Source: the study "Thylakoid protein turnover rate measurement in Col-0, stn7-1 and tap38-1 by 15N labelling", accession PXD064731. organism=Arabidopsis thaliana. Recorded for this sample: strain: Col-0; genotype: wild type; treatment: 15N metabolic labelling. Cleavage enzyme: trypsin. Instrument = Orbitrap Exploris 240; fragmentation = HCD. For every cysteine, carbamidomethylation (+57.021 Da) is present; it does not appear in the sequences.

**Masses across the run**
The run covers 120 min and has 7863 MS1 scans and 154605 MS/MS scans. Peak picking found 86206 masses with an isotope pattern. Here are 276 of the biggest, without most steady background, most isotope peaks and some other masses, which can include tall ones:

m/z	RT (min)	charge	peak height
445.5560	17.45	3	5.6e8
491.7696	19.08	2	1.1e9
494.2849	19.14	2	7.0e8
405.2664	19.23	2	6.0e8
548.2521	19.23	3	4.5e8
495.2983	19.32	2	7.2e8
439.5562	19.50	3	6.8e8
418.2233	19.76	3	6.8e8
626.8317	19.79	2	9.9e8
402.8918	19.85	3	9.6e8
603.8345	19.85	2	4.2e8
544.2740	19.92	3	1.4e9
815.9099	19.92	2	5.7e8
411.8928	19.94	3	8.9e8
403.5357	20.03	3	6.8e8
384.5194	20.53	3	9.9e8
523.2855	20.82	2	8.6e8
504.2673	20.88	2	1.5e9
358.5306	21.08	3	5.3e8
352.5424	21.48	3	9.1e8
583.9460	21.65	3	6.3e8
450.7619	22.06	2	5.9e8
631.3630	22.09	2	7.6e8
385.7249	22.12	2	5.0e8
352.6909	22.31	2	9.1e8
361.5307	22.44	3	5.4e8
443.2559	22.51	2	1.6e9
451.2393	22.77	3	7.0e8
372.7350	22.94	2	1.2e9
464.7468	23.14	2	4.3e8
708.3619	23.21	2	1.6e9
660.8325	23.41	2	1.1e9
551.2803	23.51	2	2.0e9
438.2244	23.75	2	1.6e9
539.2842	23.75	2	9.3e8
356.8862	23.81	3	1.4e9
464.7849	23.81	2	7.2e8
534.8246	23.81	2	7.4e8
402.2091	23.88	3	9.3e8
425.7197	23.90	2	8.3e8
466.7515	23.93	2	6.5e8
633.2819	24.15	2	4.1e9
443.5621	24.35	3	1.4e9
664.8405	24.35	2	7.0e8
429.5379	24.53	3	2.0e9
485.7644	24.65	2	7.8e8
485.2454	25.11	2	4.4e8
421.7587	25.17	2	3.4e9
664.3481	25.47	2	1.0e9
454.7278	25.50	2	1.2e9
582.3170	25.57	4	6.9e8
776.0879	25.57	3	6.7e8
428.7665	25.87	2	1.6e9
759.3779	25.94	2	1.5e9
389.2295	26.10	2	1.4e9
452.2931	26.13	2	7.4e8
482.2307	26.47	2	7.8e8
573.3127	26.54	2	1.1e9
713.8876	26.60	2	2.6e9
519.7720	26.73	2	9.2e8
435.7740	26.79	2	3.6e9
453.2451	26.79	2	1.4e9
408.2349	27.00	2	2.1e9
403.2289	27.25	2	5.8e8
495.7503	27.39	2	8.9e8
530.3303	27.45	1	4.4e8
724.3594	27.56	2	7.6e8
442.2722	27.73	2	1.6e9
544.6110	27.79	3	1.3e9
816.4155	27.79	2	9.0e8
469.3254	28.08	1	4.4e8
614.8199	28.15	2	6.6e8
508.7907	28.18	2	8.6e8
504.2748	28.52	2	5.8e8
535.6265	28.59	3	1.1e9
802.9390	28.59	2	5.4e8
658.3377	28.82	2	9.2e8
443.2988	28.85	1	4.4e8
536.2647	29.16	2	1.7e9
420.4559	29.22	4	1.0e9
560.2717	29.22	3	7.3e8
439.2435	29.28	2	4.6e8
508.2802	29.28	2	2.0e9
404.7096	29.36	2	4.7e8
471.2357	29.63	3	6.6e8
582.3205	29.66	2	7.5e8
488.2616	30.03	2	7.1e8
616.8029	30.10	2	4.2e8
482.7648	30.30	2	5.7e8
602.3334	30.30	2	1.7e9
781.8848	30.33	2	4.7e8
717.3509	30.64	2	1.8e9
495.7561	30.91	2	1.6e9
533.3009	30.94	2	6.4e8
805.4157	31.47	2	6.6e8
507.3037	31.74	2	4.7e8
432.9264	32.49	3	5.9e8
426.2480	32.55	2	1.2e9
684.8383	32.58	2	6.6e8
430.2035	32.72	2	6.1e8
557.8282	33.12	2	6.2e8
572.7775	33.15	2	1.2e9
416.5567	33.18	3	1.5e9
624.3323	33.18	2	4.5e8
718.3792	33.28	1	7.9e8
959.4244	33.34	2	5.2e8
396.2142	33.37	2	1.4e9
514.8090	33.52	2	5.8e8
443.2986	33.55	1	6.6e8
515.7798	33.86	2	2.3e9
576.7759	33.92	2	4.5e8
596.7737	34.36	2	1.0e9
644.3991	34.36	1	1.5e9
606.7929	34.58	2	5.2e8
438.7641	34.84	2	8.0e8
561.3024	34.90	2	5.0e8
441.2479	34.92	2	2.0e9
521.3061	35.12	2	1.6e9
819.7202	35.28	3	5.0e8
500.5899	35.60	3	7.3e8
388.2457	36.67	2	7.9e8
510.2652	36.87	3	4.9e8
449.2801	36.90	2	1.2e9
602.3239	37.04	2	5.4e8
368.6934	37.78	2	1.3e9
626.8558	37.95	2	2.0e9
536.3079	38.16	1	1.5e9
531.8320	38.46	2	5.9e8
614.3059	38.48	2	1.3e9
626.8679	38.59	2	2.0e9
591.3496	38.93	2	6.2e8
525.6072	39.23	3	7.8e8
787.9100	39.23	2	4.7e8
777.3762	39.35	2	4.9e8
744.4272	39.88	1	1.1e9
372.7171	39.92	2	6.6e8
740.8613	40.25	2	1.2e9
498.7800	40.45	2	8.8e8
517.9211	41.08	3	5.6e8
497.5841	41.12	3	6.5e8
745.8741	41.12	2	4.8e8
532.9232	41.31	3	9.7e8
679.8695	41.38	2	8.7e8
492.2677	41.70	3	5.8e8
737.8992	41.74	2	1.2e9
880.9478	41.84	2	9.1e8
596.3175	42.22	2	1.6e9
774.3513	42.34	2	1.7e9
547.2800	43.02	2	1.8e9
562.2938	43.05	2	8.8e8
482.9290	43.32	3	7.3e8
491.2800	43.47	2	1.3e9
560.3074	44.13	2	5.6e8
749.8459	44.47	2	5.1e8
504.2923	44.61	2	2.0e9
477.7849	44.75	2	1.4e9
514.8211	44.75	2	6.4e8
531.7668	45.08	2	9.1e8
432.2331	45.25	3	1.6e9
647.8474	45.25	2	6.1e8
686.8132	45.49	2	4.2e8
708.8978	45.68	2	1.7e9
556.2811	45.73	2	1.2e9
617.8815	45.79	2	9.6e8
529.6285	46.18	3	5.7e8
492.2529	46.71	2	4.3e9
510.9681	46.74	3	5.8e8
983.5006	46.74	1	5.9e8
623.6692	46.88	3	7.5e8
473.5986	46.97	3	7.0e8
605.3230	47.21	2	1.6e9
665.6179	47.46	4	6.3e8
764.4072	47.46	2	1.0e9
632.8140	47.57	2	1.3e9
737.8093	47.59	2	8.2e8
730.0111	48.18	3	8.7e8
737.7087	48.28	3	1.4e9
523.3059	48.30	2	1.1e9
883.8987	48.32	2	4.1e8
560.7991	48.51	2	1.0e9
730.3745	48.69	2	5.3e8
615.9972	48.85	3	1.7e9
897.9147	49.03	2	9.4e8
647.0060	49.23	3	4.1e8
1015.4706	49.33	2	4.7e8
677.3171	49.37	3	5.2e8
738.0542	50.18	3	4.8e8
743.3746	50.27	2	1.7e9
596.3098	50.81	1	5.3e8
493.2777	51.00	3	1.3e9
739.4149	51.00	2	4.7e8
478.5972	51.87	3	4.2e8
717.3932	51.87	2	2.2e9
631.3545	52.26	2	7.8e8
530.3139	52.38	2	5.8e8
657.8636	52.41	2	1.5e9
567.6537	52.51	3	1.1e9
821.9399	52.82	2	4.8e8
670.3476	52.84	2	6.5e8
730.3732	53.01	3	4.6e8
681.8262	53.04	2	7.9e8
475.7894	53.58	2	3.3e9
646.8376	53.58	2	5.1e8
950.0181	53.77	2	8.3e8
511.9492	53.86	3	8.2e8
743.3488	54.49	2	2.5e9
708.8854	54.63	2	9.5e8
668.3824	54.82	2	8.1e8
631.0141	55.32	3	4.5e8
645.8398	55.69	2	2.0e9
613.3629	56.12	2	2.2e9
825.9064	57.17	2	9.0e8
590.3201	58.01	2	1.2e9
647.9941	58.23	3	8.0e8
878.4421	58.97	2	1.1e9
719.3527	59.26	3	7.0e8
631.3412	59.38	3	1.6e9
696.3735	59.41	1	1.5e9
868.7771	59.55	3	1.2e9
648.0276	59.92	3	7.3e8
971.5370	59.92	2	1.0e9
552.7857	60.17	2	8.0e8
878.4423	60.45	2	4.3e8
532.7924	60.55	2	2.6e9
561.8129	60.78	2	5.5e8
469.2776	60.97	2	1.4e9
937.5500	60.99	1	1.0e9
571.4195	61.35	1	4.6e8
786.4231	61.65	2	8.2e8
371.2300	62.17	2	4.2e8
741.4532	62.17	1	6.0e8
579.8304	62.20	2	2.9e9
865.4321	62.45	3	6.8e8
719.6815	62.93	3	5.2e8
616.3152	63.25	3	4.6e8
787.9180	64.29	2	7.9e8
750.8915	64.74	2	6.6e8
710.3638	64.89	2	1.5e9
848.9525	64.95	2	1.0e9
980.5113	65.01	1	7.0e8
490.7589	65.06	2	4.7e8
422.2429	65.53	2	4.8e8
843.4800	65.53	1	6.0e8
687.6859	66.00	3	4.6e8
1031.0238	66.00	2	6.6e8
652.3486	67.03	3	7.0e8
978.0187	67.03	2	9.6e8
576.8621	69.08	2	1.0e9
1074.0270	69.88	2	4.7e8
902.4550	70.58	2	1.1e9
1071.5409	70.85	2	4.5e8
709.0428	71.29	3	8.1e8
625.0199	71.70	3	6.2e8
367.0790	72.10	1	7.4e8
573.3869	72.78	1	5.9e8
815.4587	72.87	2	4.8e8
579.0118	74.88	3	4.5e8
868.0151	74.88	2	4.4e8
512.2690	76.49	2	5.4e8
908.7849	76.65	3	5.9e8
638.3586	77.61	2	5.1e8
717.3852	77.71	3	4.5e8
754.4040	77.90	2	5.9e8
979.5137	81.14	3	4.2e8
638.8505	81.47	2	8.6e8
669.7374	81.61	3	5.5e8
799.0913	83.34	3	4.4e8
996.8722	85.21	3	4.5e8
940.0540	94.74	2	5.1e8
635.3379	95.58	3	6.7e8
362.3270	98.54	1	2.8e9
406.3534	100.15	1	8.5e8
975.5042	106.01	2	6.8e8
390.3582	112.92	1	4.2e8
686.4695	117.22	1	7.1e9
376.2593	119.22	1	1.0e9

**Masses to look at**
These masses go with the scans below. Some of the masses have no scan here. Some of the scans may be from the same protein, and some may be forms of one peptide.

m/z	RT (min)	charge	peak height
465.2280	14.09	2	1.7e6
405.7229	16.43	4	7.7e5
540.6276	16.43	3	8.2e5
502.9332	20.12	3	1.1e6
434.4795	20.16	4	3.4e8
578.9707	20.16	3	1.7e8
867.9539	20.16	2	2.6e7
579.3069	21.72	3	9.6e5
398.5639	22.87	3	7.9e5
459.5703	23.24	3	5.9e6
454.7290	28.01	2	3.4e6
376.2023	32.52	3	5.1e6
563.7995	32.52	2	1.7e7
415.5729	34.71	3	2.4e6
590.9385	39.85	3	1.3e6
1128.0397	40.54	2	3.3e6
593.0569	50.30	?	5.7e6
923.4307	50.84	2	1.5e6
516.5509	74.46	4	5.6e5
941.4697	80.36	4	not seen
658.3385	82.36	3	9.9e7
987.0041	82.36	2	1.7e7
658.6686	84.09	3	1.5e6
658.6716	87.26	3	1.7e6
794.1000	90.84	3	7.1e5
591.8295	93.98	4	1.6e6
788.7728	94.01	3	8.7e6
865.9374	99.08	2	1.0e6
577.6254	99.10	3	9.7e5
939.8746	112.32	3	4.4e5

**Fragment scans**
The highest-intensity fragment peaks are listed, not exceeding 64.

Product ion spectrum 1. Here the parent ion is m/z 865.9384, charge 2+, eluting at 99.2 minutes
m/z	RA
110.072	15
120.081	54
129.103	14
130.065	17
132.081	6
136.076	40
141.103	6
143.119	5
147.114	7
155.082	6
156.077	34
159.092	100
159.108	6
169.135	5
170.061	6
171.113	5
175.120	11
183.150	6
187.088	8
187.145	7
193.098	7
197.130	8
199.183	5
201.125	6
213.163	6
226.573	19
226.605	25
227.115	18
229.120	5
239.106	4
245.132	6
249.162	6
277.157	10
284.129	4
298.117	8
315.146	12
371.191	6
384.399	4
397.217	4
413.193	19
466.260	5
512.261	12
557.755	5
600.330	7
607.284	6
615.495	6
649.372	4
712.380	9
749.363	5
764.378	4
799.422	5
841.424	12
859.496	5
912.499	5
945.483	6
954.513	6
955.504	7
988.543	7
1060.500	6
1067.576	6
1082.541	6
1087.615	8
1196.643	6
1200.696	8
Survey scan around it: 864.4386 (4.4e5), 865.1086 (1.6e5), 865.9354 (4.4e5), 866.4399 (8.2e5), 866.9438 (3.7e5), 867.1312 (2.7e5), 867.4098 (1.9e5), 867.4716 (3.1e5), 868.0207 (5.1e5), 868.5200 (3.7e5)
Assigned peaks: 159.092 -> imm. W | 136.076 -> imm. Y | 156.077 -> y1 | 413.193 -> y3 | 227.115 -> y2 | 110.072 -> imm. H | 512.261 -> y4 | 841.424 -> y7 | 315.146 -> internal-WQ | 712.380 -> y6 | 193.098 -> a2 | 954.513 -> y8 | 1196.643 -> y10 | 201.125 -> internal-SI | 1067.576 -> y9 | 371.191 -> internal-QEL
Leading candidate: GYWQELIESIVWAH [0.99]
Source protein: Photosystem I P700 chlorophyll a apoprotein A1 (psaA, P56766)

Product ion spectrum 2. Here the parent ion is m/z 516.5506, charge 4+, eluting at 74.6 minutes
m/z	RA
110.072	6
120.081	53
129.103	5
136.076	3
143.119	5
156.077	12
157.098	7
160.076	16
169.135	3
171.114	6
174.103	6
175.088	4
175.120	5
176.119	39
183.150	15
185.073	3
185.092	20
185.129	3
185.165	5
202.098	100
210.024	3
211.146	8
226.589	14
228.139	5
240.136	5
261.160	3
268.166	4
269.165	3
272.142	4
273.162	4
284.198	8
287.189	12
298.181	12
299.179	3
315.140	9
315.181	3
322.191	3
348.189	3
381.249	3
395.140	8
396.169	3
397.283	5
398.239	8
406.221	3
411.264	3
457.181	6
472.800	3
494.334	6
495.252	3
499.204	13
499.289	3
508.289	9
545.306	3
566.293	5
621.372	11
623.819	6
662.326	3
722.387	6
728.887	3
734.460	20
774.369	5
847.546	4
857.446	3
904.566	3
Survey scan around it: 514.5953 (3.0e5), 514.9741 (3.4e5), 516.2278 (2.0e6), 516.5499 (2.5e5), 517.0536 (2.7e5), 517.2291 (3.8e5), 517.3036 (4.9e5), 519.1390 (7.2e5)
Assigned peaks: 120.081 -> imm. F | 156.077 -> y1 | 284.198 -> b3 | 110.072 -> imm. H | 171.114 -> b2 | 494.334 -> b5 | 623.819 -> y11++ | 143.119 -> a2 | 397.283 -> b4 | 268.166 -> internal-PLG | 272.142 -> y4++ | 381.249 -> internal-IPLG | 136.076 -> y3+++ | 269.165 -> y2 | 728.887 -> y13++ | 406.221 -> y3
Leading candidate: VALLPIPLGTADFLVHHIH [0.95]
Source protein: Photosystem I P700 chlorophyll a apoprotein A1 (psaA, P56766)

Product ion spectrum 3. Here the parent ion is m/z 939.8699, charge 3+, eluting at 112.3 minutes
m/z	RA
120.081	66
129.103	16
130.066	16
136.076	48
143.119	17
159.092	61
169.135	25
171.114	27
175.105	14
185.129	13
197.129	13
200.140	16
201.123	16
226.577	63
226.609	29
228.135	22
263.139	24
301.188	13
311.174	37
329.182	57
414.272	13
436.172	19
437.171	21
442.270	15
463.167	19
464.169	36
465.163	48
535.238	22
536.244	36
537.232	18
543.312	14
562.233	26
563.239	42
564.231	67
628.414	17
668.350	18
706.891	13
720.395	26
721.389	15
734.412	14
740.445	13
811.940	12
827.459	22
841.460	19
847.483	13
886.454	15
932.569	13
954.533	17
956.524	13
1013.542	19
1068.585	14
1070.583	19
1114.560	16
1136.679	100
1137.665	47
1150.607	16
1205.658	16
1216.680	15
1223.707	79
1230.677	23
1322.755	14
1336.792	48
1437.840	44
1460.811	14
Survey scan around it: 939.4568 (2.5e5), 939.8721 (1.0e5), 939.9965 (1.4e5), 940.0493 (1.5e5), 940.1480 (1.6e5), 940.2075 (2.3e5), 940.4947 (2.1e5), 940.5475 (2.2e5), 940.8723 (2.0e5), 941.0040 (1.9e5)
Assigned peaks: 120.081 -> imm. F | 159.092 -> imm. W | 136.076 -> imm. Y | 171.114 -> b2 | 228.135 -> b3 | 841.460 -> b8 | 954.533 -> b9 | 143.119 -> a2 | 628.414 -> y6 | 200.140 -> a3 | 175.105 -> y2 | 1068.585 -> b11 | 811.940 -> b16-H2O++
Leading candidate: AVGVTHYLLGGIATTWAFFLARIIAVG [0.90]
Source protein: Photosystem I P700 chlorophyll a apoprotein A1 (psaA, P56766)
Probably co-isolated: ITNLTLSPSVIFGYLLK, 2+, precursor 940.06. Ions: 329.182 -> b3 | 442.270 -> b4 | 543.312 -> b5 | 1136.679 -> y10 | 1223.707 -> y11 | 1336.792 -> y12 | 1437.840 -> y13

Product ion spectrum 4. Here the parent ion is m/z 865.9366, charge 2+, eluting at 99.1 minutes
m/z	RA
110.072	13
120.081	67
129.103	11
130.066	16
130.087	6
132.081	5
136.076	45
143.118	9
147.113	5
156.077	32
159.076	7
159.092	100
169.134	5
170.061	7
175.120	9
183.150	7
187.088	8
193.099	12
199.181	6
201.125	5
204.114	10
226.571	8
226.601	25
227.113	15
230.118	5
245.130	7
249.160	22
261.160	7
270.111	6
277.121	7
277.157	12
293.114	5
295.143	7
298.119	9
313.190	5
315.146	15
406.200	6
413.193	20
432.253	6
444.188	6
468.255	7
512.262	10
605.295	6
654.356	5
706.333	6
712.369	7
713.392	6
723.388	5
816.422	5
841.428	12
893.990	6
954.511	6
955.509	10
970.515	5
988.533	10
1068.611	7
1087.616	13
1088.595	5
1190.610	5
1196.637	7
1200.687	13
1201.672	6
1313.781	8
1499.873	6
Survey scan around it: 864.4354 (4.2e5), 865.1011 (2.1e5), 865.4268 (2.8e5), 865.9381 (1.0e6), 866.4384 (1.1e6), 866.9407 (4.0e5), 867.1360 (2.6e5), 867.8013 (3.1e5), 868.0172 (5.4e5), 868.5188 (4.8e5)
The same precursor as scan 1 and at about the same time. The peaks in common include that scan's y1, y2, y3, y4, y6, y7, y8 and y10.
Assigned peaks: 159.092 -> imm. W | 136.076 -> imm. Y | 156.077 -> y1 | 413.193 -> y3 | 227.113 -> y2 | 110.072 -> imm. H | 193.099 -> a2 | 841.428 -> y7 | 512.262 -> y4 | 712.369 -> y6 | 1196.637 -> y10 | 954.511 -> y8 | 444.188 -> internal-WQE
Leading candidate: GYWQELIESIVWAH [0.99]
Source protein: Photosystem I P700 chlorophyll a apoprotein A1 (psaA, P56766)

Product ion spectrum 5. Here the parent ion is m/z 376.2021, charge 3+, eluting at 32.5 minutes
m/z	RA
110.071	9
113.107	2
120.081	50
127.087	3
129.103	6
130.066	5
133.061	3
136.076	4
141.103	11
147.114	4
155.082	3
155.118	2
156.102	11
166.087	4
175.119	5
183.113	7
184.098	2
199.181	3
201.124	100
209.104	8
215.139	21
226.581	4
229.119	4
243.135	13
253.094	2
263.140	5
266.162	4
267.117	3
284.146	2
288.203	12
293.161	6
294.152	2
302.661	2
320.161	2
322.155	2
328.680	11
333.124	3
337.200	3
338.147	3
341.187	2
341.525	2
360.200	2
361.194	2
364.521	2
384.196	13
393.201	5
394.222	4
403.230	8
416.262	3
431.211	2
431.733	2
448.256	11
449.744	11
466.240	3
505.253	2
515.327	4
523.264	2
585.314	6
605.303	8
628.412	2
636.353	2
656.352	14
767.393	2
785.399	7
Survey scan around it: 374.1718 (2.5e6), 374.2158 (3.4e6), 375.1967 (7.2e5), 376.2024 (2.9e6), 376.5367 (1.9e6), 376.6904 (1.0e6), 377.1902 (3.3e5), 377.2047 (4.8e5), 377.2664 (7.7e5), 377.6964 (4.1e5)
Assigned peaks: 201.124 -> a2 | 120.081 -> imm. F | 215.139 -> internal-LE-CO | 656.352 -> y6 | 384.196 -> y7-H2O++ | 243.135 -> internal-LE | 449.744 -> y8++ | 328.680 -> y6++ | 448.256 -> y4 | 110.071 -> imm. H | 209.104 -> internal-AH | 785.399 -> y7 | 585.314 -> y5 | 293.161 -> y5++ | 263.140 -> y2 | 393.201 -> y7++ | 266.162 -> internal-HK | 166.087 -> y1 | 229.119 -> b2 | 394.222 -> internal-AHKG | 337.200 -> internal-AHK | 155.082 -> internal-GP | 127.087 -> internal-GP-CO | 466.240 -> internal-EAHK | 338.147 -> internal-EAH | 320.161 -> y3 | 767.393 -> y7-H2O
Leading candidate: DILEAHKGPF [0.99]
Source protein: Photosystem I P700 chlorophyll a apoprotein A1 (psaA, P56766)

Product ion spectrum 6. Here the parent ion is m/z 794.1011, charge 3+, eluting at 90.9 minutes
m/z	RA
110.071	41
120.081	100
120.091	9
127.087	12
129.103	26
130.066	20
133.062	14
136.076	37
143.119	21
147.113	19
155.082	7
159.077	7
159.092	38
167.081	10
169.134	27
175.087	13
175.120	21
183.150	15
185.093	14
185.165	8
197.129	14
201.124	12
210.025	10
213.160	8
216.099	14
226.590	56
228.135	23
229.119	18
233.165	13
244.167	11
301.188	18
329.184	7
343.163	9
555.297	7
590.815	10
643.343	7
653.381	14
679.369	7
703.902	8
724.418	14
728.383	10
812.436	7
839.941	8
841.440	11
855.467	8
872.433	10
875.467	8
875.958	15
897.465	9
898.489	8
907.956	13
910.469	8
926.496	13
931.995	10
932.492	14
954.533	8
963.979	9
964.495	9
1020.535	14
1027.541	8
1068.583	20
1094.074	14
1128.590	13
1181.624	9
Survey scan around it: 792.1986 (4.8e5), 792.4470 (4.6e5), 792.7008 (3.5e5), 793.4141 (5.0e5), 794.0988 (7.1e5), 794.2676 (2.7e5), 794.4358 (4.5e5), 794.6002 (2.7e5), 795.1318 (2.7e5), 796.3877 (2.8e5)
Relative to scan 3, the neutral mass is about 437.31 Da lighter. The peaks in common include scan 3's b3, b9 and b11.
Assigned peaks: 120.081 -> imm. F | 110.071 -> imm. H | 159.092 -> imm. W | 136.076 -> imm. Y | 228.135 -> b3 | 143.119 -> a2 | 175.120 -> y1 | 1068.583 -> b11 | 724.418 -> y6 | 653.381 -> y5 | 1128.590 -> y9 | 926.496 -> y7 | 201.124 -> internal-VT | 728.383 -> b7 | 1181.624 -> y10-H2O | 855.467 -> b17-H2O++ | 954.533 -> b9 | 1027.541 -> y8
Leading candidate: AVGVTHYLLGGIATTW[+15.9949]AFFLAR [0.90]
Source protein: Photosystem I P700 chlorophyll a apoprotein A1 (psaA, P56766)

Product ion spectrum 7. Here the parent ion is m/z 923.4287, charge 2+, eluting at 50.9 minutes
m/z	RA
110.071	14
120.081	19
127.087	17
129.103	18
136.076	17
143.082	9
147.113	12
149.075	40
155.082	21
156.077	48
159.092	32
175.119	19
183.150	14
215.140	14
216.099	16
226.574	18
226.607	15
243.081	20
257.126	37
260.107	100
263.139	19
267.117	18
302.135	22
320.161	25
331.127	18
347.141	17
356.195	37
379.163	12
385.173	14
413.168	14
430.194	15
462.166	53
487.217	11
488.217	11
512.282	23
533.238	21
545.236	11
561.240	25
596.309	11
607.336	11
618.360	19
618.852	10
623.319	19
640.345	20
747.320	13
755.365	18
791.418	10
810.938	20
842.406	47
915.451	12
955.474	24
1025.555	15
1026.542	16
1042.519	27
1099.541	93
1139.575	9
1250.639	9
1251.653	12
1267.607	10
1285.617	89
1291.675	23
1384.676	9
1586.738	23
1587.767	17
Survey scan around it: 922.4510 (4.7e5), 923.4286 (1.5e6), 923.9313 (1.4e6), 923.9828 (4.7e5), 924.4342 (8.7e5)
Assigned peaks: 260.107 -> b2 | 1099.541 -> y11 | 1285.617 -> y12 | 462.166 -> b4 | 156.077 -> y1 | 842.406 -> y8 | 356.195 -> y3 | 257.126 -> y2 | 159.092 -> imm. W | 1042.519 -> y10 | 561.240 -> b5 | 955.474 -> y9 | 1586.738 -> y15 | 512.282 -> y5 | 302.135 -> internal-SDV | 533.238 -> a5 | 243.081 -> b2-NH3 | 640.345 -> y6 | 623.319 -> y6-NH3 | 331.127 -> internal-QSD | 755.365 -> y7 | 347.141 -> b3 | 216.099 -> internal-QS | 430.194 -> internal-QSDV | 110.071 -> imm. H | 747.320 -> b6 | 488.217 -> internal-SDVW | 1267.607 -> y12-H2O | 1384.676 -> y13
Leading candidate: MQSDVWGSISDQGVVTH [0.99]
Source protein: Photosystem I P700 chlorophyll a apoprotein A1 (psaA, P56766)

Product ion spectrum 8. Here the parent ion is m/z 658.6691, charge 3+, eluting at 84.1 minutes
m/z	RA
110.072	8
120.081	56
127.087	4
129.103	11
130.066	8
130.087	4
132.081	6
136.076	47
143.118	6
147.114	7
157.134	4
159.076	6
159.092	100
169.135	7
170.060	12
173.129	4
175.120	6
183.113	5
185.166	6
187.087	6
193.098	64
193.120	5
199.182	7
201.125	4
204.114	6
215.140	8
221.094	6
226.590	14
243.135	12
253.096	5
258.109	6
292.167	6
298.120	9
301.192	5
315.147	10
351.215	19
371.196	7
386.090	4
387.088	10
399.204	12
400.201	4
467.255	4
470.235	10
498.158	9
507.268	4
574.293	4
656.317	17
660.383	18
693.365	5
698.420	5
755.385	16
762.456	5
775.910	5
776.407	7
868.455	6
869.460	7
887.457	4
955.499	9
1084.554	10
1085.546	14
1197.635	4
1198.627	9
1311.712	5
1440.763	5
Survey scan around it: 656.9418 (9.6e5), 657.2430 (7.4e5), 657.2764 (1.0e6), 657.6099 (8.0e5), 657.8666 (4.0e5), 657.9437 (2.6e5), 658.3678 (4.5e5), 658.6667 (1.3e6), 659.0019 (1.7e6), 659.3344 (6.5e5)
Against scan 1, the neutral mass is about 243.12 Da heavier. Shifted by that mass: that scan's y1 to 399.204 (y3 here), y2 to 470.235 (y4 here), y3 to 656.317 (y5 here), y4 to 755.385 (y6 here), y6 to 955.499 (y8 here).
Assigned peaks: 159.092 -> imm. W | 193.098 -> a2 | 136.076 -> imm. Y | 656.317 -> y5 | 755.385 -> y6 | 399.204 -> y3 | 243.135 -> internal-EL | 129.103 -> y1-H2O | 470.235 -> y4 | 1084.554 -> y9 | 315.147 -> internal-WQ | 955.499 -> y8 | 110.072 -> imm. H | 215.140 -> internal-EL-CO | 776.407 -> y13-NH3++ M+1 | 147.114 -> y1 | 371.196 -> internal-QEL | 258.109 -> internal-QE | 221.094 -> b2 | 868.455 -> y7 | 183.113 -> internal-SI-H2O | 253.096 -> internal-HN[+0.9840] | 775.910 -> y13-NH3++ | 173.129 -> internal-SI-CO | 201.125 -> internal-SI | 1197.635 -> y10 | 130.087 -> y1-NH3
Leading candidate: GYWQELIESIVWAHN[+0.9840]K [0.98]
Source protein: Photosystem I P700 chlorophyll a apoprotein A1 (psaA, P56766)

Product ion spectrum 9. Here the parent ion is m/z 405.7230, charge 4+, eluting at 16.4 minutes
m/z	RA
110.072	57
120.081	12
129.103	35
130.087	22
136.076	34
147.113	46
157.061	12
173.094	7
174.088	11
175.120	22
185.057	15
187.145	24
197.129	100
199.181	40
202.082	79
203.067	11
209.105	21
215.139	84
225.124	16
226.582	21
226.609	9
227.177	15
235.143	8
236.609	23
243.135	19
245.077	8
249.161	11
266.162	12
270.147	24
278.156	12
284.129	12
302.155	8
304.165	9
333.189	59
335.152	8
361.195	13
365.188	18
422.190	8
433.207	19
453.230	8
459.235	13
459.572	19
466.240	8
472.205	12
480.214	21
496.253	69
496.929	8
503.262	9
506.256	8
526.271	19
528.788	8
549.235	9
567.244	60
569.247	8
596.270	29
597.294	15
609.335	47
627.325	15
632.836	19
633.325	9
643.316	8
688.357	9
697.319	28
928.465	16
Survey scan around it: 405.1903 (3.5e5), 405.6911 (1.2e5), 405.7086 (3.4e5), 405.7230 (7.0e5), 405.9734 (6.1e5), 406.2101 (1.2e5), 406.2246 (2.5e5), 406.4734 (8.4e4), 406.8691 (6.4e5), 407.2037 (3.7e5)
Assigned peaks: 110.072 -> imm. H | 147.113 -> y1 | 199.181 -> a2 | 129.103 -> y1-H2O | 130.087 -> y1-NH3 | 526.271 -> y5 | 632.836 -> y12++ | 928.465 -> y9 | 227.177 -> b2 | 627.325 -> y6 | 120.081 -> imm. F | 266.162 -> y2-H2O | 688.357 -> y13-H2O++ | 528.788 -> y10++
Leading candidate: ILEAHKGPFTGQGHK [0.98]
Source protein: Photosystem I P700 chlorophyll a apoprotein A1 (psaA, P56766)

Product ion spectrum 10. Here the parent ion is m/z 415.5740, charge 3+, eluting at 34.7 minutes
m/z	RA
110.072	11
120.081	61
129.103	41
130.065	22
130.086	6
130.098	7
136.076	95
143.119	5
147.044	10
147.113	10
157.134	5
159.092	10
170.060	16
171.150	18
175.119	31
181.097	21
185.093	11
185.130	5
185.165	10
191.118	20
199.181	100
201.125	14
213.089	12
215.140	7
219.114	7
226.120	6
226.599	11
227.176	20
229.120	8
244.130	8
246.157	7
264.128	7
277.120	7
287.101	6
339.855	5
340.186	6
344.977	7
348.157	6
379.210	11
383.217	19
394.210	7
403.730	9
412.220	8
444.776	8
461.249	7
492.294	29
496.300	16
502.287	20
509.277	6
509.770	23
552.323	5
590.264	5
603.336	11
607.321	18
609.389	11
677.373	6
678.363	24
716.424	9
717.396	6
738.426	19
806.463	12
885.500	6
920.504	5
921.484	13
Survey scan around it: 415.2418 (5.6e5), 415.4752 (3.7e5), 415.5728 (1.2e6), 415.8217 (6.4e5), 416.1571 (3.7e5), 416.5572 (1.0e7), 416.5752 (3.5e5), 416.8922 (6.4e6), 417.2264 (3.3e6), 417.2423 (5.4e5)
Assigned peaks: 199.181 -> a2 | 120.081 -> imm. F | 175.119 -> y1 | 492.294 -> y4 | 678.363 -> y6 | 509.770 -> y9++ | 227.176 -> b2 | 607.321 -> y5 | 921.484 -> y8 | 806.463 -> y7 | 379.210 -> y3 | 403.730 -> y7++ | 412.220 -> internal-PDKA | 461.249 -> y8++ | 340.186 -> y9+++
Leading candidate: LIPDKAN[+0.9840]LGFR [0.99]
Source protein: Photosystem I P700 chlorophyll a apoprotein A1 (psaA, P56766)

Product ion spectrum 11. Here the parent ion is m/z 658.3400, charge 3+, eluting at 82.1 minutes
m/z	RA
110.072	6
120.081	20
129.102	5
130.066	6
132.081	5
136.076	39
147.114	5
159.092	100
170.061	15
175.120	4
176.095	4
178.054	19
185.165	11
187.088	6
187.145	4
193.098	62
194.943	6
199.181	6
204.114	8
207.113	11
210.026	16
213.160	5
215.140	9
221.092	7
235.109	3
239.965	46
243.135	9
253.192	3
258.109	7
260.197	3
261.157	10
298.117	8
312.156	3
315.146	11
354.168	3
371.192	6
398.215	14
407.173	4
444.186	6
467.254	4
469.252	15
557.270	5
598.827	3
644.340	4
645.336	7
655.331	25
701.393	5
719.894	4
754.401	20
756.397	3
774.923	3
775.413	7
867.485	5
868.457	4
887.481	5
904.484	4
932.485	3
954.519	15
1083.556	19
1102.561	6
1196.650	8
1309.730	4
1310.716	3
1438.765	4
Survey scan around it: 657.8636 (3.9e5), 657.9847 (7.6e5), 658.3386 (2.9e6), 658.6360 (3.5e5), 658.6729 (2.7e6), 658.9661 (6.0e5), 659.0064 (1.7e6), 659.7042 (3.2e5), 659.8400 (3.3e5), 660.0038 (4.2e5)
Against scan 8, the neutral mass is about 0.99 Da lighter. Shared peaks include scan 8's b2 and y1. Moved by the same mass: scan 8's y3 to 398.215, y4 to 469.252, y5 to 655.331, y6 to 754.401, y7 to 867.485.
Assigned peaks: 159.092 -> imm. W | 193.098 -> a2 | 136.076 -> imm. Y | 655.331 -> y5 | 754.401 -> y6 | 1083.556 -> y9 | 954.519 -> y8 | 469.252 -> y4 | 398.215 -> y3 | 315.146 -> internal-WQ | 185.165 -> internal-IV-CO | 261.157 -> y2 | 215.140 -> internal-EL-CO | 243.135 -> internal-EL | 1196.650 -> y10 | 775.413 -> y13-NH3++ | 221.092 -> b2 | 258.109 -> internal-QE | 444.186 -> internal-WQE | 110.072 -> imm. H | 371.192 -> internal-QEL | 867.485 -> y7 | 557.270 -> internal-WQEL | 129.102 -> y1-H2O | 147.114 -> y1 | 213.160 -> internal-IV | 719.894 -> y12++ | 868.457 -> y14-NH3++ | 1309.730 -> y11 | 1438.765 -> y12 | 407.173 -> b3 | 774.923 -> y13-H2O++ | 598.827 -> y10++
Leading candidate: GYWQELIESIVWAHNK [0.99]
Source protein: Photosystem I P700 chlorophyll a apoprotein A1 (psaA, P56766)

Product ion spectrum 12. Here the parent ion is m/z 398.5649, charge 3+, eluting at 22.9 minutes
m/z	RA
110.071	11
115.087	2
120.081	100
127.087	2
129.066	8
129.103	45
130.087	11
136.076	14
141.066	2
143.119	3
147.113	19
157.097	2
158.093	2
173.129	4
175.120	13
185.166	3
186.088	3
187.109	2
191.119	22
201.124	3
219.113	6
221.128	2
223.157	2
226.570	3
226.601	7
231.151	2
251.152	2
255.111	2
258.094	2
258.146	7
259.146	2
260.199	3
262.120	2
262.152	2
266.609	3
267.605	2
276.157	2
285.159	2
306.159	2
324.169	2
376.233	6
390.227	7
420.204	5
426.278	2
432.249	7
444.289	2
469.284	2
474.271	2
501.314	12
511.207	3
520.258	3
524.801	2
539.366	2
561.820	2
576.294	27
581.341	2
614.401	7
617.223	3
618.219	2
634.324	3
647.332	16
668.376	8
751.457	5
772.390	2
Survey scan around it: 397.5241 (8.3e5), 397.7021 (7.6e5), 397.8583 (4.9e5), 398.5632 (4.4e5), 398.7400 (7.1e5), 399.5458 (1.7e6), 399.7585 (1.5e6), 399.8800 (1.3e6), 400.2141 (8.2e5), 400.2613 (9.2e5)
Assigned peaks: 175.120 -> y1 | 501.314 -> y5 | 110.071 -> imm. H | 129.066 -> b2 | 614.401 -> y6 | 376.233 -> y7++ | 751.457 -> y7 | 524.801 -> y10-NH3++ | 561.820 -> y11++ | 469.284 -> y9++ | 444.289 -> y4 | 158.093 -> y1-NH3
Leading candidate: AGQSVHIGGLVR [0.99]
Source protein: GTP-binding protein BRASSINAZOLE INSENSITIVE PALE GREEN 2, chloroplastic (BPG2, Q8W4I6)

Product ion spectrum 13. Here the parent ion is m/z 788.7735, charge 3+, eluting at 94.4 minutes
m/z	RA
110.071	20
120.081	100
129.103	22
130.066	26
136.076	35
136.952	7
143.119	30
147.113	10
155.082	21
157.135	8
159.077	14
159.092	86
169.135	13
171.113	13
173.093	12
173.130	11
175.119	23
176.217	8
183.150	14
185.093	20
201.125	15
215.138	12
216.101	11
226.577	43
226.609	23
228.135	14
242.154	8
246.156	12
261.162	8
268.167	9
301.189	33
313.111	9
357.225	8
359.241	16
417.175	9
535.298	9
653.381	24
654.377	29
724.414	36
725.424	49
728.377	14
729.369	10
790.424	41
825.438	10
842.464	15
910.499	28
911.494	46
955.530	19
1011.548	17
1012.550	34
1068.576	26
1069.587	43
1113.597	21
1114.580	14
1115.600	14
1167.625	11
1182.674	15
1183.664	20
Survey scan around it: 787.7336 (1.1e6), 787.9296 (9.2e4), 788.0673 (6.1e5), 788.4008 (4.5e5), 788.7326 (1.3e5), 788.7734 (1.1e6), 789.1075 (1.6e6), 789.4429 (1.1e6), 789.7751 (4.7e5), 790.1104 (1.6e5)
Compared with scan 6, the neutral mass is about 15.98 Da lighter. Recurring here: that scan's b3, b7, b11, y1, y5 and y6. Moved by the same mass: that scan's y7 to 910.499.
Assigned peaks: 120.081 -> imm. F | 159.092 -> imm. W | 724.414 -> y6 | 136.076 -> imm. Y | 143.119 -> a2 | 910.499 -> y7 | 1068.576 -> b11 | 653.381 -> y5 | 175.119 -> y1 | 110.071 -> imm. H | 359.241 -> y3 | 228.135 -> b3 | 728.377 -> b7 | 171.113 -> b2 | 246.156 -> y2
Leading candidate: AVGVTHYLLGGIATTWAFFLAR [0.99]
Source protein: Photosystem I P700 chlorophyll a apoprotein A1 (psaA, P56766)

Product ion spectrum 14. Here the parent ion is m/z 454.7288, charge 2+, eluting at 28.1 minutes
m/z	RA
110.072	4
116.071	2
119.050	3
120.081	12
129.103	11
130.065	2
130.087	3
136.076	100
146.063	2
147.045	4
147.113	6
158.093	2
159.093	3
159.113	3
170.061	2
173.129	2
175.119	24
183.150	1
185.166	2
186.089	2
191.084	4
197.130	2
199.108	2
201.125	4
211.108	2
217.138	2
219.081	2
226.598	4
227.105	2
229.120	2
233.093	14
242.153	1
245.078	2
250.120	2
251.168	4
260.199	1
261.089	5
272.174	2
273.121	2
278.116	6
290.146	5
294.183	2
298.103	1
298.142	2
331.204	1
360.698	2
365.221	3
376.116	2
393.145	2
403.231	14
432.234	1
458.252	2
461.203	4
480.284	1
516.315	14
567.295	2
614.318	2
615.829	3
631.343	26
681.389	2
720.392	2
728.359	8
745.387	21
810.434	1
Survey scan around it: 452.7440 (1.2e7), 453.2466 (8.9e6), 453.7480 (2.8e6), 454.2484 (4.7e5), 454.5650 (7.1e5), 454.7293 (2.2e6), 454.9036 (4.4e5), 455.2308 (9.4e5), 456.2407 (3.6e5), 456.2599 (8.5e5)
Assigned peaks: 136.076 -> imm. Y | 631.343 -> y5 | 175.119 -> y1 | 745.387 -> y6 | 516.315 -> y4 | 403.231 -> y3 | 728.359 -> y6-NH3 | 278.116 -> b2 | 261.089 -> b2-NH3 | 290.146 -> y2 | 201.125 -> internal-DL-CO | 614.318 -> y5-NH3 | 273.121 -> y2-NH3 | 250.120 -> a2 | 229.120 -> internal-DL | 376.116 -> b3-NH3 | 158.093 -> y1-NH3 | 393.145 -> b3
Leading candidate: YNDLLDR [0.99]
Source protein: Photosystem I P700 chlorophyll a apoprotein A1 (psaA, P56766)

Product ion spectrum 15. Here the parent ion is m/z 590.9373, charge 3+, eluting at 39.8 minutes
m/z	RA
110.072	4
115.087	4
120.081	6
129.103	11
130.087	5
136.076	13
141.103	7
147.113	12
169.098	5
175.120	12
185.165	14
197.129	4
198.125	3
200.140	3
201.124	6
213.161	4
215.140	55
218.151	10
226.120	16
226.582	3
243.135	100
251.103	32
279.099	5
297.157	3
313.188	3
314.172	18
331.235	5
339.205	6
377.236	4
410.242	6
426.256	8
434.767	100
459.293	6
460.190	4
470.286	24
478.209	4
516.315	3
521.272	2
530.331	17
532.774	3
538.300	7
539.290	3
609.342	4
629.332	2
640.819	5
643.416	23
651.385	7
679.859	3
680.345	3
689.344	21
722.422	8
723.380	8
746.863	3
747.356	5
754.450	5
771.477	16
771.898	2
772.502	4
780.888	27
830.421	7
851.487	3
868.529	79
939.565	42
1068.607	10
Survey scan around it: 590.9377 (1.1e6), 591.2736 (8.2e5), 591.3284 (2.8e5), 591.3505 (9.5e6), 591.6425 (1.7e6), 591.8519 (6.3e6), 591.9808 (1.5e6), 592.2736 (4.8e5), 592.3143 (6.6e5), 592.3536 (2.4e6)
Assigned peaks: 251.103 -> a2 | 689.344 -> y11++ | 136.076 -> imm. Y | 175.120 -> y1 | 279.099 -> b2 | 640.819 -> y10++ | 516.315 -> y4 | 746.863 -> y12++ | 680.345 -> y11-H2O++ | 532.774 -> y8++
Leading candidate: DYDPTN[+0.9840]RYNDLLDR [0.60]; else DYDPTNRYN[+0.9840]DLLDR [0.10]
Source protein: Photosystem I P700 chlorophyll a apoprotein A1 (psaA, P56766), if the peptide is right

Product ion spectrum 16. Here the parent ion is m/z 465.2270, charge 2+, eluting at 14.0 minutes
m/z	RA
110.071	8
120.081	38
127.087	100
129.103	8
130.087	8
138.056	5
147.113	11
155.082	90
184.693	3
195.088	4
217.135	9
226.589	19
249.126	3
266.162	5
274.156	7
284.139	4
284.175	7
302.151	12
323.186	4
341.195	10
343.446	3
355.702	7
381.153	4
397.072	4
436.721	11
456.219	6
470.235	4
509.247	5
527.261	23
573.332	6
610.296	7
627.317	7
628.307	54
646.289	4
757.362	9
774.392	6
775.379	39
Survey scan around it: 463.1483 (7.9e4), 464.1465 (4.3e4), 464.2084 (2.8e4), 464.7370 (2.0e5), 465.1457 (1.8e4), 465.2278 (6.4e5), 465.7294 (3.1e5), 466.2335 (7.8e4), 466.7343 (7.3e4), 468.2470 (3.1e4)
Assigned peaks: 127.087 -> a2 | 155.082 -> b2 | 628.307 -> y6 | 775.379 -> y7 | 120.081 -> imm. F | 527.261 -> y5 | 302.151 -> b3 | 147.113 -> y1 | 436.721 -> y8++ | 341.195 -> y3 | 757.362 -> y7-H2O | 110.071 -> imm. H | 129.103 -> y1-H2O | 130.087 -> y1-NH3 | 284.175 -> y2 | 274.156 -> a3 | 610.296 -> y6-H2O | 456.219 -> prec-H2O++ | 266.162 -> y2-H2O | 381.153 -> internal-GQ[+0.9840]GH | 323.186 -> y3-H2O | 195.088 -> internal-GH | 284.139 -> b3-H2O | 470.235 -> y4 | 646.289 -> b7 | 249.126 -> internal-FT
Leading candidate: GPFTGQ[+0.9840]GHK [0.99]
Source protein: Photosystem I P700 chlorophyll a apoprotein A1 (psaA, P56766)

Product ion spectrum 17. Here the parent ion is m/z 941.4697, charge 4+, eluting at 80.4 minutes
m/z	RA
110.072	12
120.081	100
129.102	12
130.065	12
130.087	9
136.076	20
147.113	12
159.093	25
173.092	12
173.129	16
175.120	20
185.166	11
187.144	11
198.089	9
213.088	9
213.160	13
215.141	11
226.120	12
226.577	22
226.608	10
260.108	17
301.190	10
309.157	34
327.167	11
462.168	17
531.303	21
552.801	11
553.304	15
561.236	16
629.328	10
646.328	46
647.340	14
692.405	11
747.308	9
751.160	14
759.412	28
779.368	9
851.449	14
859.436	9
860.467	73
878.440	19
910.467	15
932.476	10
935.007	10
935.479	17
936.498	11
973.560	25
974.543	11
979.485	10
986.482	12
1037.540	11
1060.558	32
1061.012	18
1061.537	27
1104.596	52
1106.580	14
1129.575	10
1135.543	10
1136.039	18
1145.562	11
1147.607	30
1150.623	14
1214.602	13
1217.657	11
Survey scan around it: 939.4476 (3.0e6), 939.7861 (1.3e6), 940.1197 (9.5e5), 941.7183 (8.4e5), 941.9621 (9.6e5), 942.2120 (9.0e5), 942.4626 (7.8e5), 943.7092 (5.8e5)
Compared with scan 7, the neutral mass is about 1917.01 Da heavier. Recurring here: that scan's b2, b4, b5 and b6.
Assigned peaks: 120.081 -> imm. F | 860.467 -> y7 | 646.328 -> y5 | 1060.558 -> y9 | 1147.607 -> y10 | 759.412 -> y6 | 973.560 -> y8 | 159.093 -> imm. W | 531.303 -> y4 | 175.120 -> y1 | 1136.039 -> b22++ M+1 | 260.108 -> b2 | 462.168 -> b4 | 561.236 -> b5 | 110.072 -> imm. H | 187.144 -> internal-IT-CO | 215.141 -> internal-IT | 629.328 -> y11-H2O++ | 1135.543 -> b22++ | 747.308 -> b6
Leading candidate: MQSDVWGSISDQGVVTHITGGNFAQSSITIN[+0.9840]GWLR [0.90]
Source protein: Photosystem I P700 chlorophyll a apoprotein A1 (psaA, P56766)

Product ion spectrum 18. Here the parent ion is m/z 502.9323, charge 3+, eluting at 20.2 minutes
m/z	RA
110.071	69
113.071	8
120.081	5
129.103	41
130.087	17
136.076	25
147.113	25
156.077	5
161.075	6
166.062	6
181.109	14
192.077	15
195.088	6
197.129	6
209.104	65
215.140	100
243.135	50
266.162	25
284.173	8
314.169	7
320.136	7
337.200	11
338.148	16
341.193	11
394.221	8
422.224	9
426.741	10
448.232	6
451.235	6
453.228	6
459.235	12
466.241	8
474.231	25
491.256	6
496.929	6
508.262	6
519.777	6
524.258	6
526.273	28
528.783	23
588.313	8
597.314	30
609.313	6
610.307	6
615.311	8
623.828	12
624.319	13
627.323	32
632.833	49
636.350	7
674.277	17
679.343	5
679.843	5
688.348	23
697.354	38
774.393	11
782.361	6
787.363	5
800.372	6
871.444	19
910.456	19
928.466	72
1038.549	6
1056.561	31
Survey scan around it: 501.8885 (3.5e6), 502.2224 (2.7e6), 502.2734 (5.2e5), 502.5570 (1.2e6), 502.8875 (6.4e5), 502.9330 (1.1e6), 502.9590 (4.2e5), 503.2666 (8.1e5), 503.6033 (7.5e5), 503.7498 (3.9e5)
Relative to scan 9, this peptide measures about 113.09 Da lighter. The peaks in common include that scan's y1, y5, y6, y9, y10++ and y12++.
Assigned peaks: 215.140 -> a2 | 928.466 -> y9 | 110.071 -> imm. H | 209.104 -> internal-AH | 243.135 -> b2 | 632.833 -> y12++ | 129.103 -> y1-H2O | 697.354 -> y13++ | 627.323 -> y6 | 1056.561 -> y10 | 597.314 -> y11++ | 526.273 -> y5 | 147.113 -> y1 | 266.162 -> y2-H2O | 688.348 -> y13-H2O++ | 528.783 -> y10++ | 871.444 -> y8 | 910.456 -> y9-H2O | 130.087 -> y1-NH3 | 338.148 -> internal-EAH | 181.109 -> internal-AH-CO | 624.319 -> y12-NH3++ | 623.828 -> y12-H2O++ | 337.200 -> internal-AHK | 341.193 -> y3 | 774.393 -> y7 | 422.224 -> y12+++ | 466.241 -> internal-EAHK | 284.173 -> y2 | 588.313 -> y11-H2O++ | 394.221 -> internal-AHKG | 636.350 -> b6 | 320.136 -> internal-EAH-H2O | 314.169 -> b3 | 519.777 -> b10++ | 1038.549 -> b10 | 195.088 -> internal-GH | 491.256 -> b9++ | 496.929 -> prec-H2O+++ | 451.235 -> b4 | 609.313 -> y6-H2O | 120.081 -> imm. F
Leading candidate: LEAHKGPFTGQGHK [0.99]
Source protein: Photosystem I P700 chlorophyll a apoprotein A1 (psaA, P56766)

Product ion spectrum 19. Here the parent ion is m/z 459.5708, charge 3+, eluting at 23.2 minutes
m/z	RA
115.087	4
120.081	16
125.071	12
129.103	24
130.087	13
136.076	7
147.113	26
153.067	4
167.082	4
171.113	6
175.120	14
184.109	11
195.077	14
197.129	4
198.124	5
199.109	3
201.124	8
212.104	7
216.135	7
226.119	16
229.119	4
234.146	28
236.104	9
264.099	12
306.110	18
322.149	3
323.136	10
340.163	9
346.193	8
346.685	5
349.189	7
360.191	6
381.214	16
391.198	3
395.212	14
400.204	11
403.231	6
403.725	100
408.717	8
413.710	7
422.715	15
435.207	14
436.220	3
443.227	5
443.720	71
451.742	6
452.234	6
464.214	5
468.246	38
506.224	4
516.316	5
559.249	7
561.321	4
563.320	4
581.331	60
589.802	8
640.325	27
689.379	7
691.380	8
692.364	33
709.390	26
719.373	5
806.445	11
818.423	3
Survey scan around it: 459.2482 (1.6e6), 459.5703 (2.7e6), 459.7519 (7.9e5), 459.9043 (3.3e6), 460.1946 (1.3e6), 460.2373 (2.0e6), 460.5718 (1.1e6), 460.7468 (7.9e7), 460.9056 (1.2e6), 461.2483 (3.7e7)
Compared with scan 14, this peptide measures about 468.25 Da heavier. Shared peaks include that scan's y1, y3 and y4.
Assigned peaks: 640.325 -> y10++ | 175.120 -> y1 | 589.802 -> y9++ | 136.076 -> imm. Y | 171.113 -> a2 | 403.231 -> y3 | 516.316 -> y4 | 199.109 -> b2
Leading candidate: PTNRYNDLLDR [0.70]
Source protein: Photosystem I P700 chlorophyll a apoprotein A1 (psaA, P56766), if the peptide is right

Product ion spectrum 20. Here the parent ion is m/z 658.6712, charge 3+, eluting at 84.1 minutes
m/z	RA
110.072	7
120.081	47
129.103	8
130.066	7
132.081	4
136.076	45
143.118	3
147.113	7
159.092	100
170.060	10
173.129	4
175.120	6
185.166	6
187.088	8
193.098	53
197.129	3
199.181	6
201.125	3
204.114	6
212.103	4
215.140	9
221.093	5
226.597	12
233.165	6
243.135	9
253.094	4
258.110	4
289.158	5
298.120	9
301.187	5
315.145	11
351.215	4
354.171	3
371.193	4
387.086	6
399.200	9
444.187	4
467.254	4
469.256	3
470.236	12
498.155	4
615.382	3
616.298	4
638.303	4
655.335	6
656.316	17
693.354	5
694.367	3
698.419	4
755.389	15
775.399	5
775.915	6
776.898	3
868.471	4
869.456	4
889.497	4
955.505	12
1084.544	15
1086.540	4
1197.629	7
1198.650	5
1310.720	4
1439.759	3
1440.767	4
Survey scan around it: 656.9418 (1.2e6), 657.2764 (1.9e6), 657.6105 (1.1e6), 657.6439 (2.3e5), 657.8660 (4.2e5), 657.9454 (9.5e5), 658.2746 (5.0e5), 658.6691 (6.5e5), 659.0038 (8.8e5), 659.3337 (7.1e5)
The same precursor as scan 8 and at about the same time. The peaks in common include that scan's y3, y4, y5, y6, y7, y8, y9 and y10.
Assigned peaks: 159.092 -> imm. W | 193.098 -> a2 | 136.076 -> imm. Y | 656.316 -> y5 | 1084.544 -> y9 | 755.389 -> y6 | 955.505 -> y8 | 470.236 -> y4 | 315.145 -> internal-WQ | 215.140 -> internal-EL-CO | 399.200 -> y3 | 243.135 -> internal-EL | 129.103 -> y1-H2O | 110.072 -> imm. H | 1197.629 -> y10 | 147.113 -> y1 | 775.399 -> y13-H2O++ | 221.093 -> b2 | 444.187 -> internal-WQE | 371.193 -> internal-QEL | 868.471 -> y7 | 258.110 -> internal-QE | 1440.767 -> y12 M+1 | 1310.720 -> y11 | 173.129 -> internal-SI-CO | 253.094 -> internal-HN[+0.9840] | 201.125 -> internal-SI | 1439.759 -> y12
Leading candidate: GYWQELIESIVWAHN[+0.9840]K [0.98]
Source protein: Photosystem I P700 chlorophyll a apoprotein A1 (psaA, P56766)

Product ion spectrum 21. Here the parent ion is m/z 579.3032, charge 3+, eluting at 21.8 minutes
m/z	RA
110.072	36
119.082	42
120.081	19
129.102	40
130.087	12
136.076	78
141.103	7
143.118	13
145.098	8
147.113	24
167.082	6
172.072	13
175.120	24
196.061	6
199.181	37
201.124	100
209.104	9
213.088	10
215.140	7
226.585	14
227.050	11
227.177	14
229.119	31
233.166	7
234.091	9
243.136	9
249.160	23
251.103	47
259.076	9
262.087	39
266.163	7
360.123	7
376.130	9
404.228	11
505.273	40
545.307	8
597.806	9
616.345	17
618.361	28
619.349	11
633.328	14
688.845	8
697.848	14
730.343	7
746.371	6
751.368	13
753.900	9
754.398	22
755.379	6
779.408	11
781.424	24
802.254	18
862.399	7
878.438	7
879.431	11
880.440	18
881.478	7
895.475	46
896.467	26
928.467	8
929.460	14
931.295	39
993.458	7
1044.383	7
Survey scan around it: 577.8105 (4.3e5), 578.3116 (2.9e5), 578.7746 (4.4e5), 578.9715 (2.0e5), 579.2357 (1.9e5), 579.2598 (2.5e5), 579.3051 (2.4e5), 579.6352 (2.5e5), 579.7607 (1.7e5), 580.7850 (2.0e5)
Against scan 5, the neutral mass is about 609.30 Da heavier. Recurring here: scan 5's b2. Shifted by that mass, divided by the ion's charge: that scan's y3 to 929.460 (y9 here), y5++ to 597.806 (y11++ here), y6++ to 633.328 (y12++ here), y7++ to 697.848 (y13++ here), y8++ to 754.398 (y14++ here).
Assigned peaks: 201.124 -> a2 | 129.102 -> y1-H2O | 110.072 -> imm. H | 229.119 -> b2 | 147.113 -> y1 | 754.398 -> y14++ | 120.081 -> imm. F | 697.848 -> y13++ | 929.460 -> y9 | 633.328 -> y12++ | 130.087 -> y1-NH3 | 404.228 -> b7++ | 597.806 -> y11++ | 688.845 -> y13-H2O++ | 266.163 -> y2-H2O
Leading candidate: DILEAHKGPFTGQ[+0.9840]GHK [0.70]
Source protein: Photosystem I P700 chlorophyll a apoprotein A1 (psaA, P56766), if the peptide is right

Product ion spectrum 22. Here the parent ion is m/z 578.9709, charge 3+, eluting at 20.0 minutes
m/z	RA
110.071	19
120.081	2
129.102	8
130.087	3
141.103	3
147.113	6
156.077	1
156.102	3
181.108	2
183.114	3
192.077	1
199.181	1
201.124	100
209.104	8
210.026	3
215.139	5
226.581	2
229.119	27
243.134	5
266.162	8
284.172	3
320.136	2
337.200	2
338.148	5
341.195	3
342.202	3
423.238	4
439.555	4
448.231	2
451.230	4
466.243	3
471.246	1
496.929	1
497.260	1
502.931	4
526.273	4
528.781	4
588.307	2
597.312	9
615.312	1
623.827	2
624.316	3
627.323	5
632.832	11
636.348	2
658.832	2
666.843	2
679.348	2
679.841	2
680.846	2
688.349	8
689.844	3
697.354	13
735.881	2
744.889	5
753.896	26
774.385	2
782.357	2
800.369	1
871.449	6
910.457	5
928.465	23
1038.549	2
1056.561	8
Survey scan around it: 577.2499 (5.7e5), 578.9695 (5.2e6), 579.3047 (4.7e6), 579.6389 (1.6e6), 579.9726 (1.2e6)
Relative to scan 9, this peptide measures about 115.03 Da heavier. Shared peaks include scan 9's y1, y5, y6, y9, y10++ and y12++. Shifted by that mass: scan 9's b2 to 342.202 (b3 here).
Assigned peaks: 201.124 -> a2 | 229.119 -> b2 | 753.896 -> y14++ | 928.465 -> y9 | 110.071 -> imm. H | 697.354 -> y13++ | 632.832 -> y12++ | 597.312 -> y11++ | 129.102 -> y1-H2O | 209.104 -> internal-AH | 266.162 -> y2-H2O | 1056.561 -> y10 | 688.349 -> y13-H2O++ | 871.449 -> y8 | 147.113 -> y1 | 243.134 -> internal-LE | 910.457 -> y9-H2O | 627.323 -> y6 | 215.139 -> internal-LE-CO | 338.148 -> internal-EAH | 744.889 -> y14-H2O++ | 502.931 -> y14+++ | 528.781 -> y10++ | 451.230 -> internal-LEAH | 526.273 -> y5 | 130.087 -> y1-NH3 | 624.316 -> y12-NH3++ | 342.202 -> b3 | 341.195 -> y3 | 466.243 -> internal-EAHK | 284.172 -> y2 | 337.200 -> internal-AHK | 588.307 -> y11-H2O++ | 181.108 -> internal-AH-CO | 623.827 -> y12-H2O++ | 679.348 -> b6 | 1038.549 -> y10-H2O | 320.136 -> internal-EAH-H2O | 774.385 -> y7 | 120.081 -> imm. F | 471.246 -> b4
Leading candidate: DILEAHKGPFTGQGHK [0.99]
Source protein: Photosystem I P700 chlorophyll a apoprotein A1 (psaA, P56766)

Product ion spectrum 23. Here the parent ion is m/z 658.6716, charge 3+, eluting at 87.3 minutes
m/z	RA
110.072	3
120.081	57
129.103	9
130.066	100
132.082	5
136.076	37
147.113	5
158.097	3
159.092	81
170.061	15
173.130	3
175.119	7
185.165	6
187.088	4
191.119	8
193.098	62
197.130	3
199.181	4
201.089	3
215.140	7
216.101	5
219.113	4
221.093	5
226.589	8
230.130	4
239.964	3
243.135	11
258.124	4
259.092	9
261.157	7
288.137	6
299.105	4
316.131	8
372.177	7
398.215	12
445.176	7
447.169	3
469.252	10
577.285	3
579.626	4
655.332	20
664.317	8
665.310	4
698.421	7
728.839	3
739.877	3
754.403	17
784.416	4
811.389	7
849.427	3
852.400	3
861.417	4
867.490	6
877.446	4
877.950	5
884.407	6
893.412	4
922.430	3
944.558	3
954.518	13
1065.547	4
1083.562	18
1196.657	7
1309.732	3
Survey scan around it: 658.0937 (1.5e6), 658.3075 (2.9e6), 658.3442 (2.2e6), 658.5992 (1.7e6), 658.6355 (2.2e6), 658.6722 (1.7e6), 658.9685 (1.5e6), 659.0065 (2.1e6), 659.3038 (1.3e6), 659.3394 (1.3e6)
Assigned peaks: 159.092 -> imm. W | 193.098 -> a2 | 136.076 -> imm. Y | 655.332 -> y5 | 1083.562 -> y9 | 754.403 -> y6 | 954.518 -> y8 | 398.215 -> y3 | 243.135 -> internal-EL | 469.252 -> y4 | 129.103 -> y1-H2O | 215.140 -> internal-EL-CO | 261.157 -> y2 | 1196.657 -> y10 | 867.490 -> y7 | 221.093 -> b2 | 147.113 -> y1 | 230.130 -> internal-WA-CO | 258.124 -> internal-WA | 1065.547 -> y9-H2O | 1309.732 -> y11 | 110.072 -> imm. H
Leading candidate: GYWQELIESIVWAHNK via the M+1 peak [0.65]; else GYWQ[+0.9840]ELIESIVWAHNK [0.25]
Source protein: Photosystem I P700 chlorophyll a apoprotein A1 (psaA, P56766)

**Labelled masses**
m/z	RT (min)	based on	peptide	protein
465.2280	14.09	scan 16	GPFTGQ[+0.9840]GHK	psaA
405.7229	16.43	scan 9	ILEAHKGPFTGQGHK	psaA
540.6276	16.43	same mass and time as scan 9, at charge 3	ILEAHKGPFTGQGHK	psaA
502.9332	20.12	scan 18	LEAHKGPFTGQGHK	psaA
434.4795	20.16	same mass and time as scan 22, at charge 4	DILEAHKGPFTGQGHK	psaA
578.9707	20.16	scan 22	DILEAHKGPFTGQGHK	psaA
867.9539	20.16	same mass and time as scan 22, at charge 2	DILEAHKGPFTGQGHK	psaA
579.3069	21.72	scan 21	DILEAHKGPFTGQ[+0.9840]GHK (uncertain)	psaA, if the peptide is right
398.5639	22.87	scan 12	AGQSVHIGGLVR	BPG2
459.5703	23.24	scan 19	PTNRYNDLLDR (uncertain)	psaA, if the peptide is right
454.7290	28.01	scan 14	YNDLLDR	psaA
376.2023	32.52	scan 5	DILEAHKGPF	psaA
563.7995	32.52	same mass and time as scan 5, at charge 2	DILEAHKGPF	psaA
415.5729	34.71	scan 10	LIPDKAN[+0.9840]LGFR	psaA
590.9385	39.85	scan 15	DYDPTN[+0.9840]RYNDLLDR (uncertain)	psaA, if the peptide is right
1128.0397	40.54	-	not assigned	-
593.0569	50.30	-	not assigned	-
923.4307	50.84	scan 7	MQSDVWGSISDQGVVTH	psaA
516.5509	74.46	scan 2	VALLPIPLGTADFLVHHIH	psaA
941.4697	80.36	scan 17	MQSDVWGSISDQGVVTHITGGNFAQSSITIN[+0.9840]GWLR	psaA
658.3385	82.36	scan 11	GYWQELIESIVWAHNK	psaA
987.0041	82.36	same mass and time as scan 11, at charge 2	GYWQELIESIVWAHNK	psaA
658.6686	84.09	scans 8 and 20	GYWQELIESIVWAHN[+0.9840]K	psaA
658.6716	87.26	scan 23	GYWQELIESIVWAHNK via the M+1 peak (uncertain)	psaA
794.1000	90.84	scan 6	AVGVTHYLLGGIATTW[+15.9949]AFFLAR	psaA
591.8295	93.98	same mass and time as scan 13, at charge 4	AVGVTHYLLGGIATTWAFFLAR	psaA
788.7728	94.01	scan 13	AVGVTHYLLGGIATTWAFFLAR	psaA
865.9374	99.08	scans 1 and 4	GYWQELIESIVWAH	psaA
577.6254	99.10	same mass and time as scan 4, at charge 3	GYWQELIESIVWAH	psaA
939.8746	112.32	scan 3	AVGVTHYLLGGIATTWAFFLARIIAVG	psaA

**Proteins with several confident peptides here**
- Scans 1, 2, 3, 4, 5, 6, 7, 8, 9, 10, 11, 13, 14, 16, 17, 18, 20, 22 and 23: 14 peptides of Photosystem I P700 chlorophyll a apoprotein A1 (psaA, P56766). These scans cover residues 321-336, 420-426, 519-537, 560-570, 612-646, 690-705 and 724-750 of its 750 residues. Scans 15, 19 and 21 may belong here too.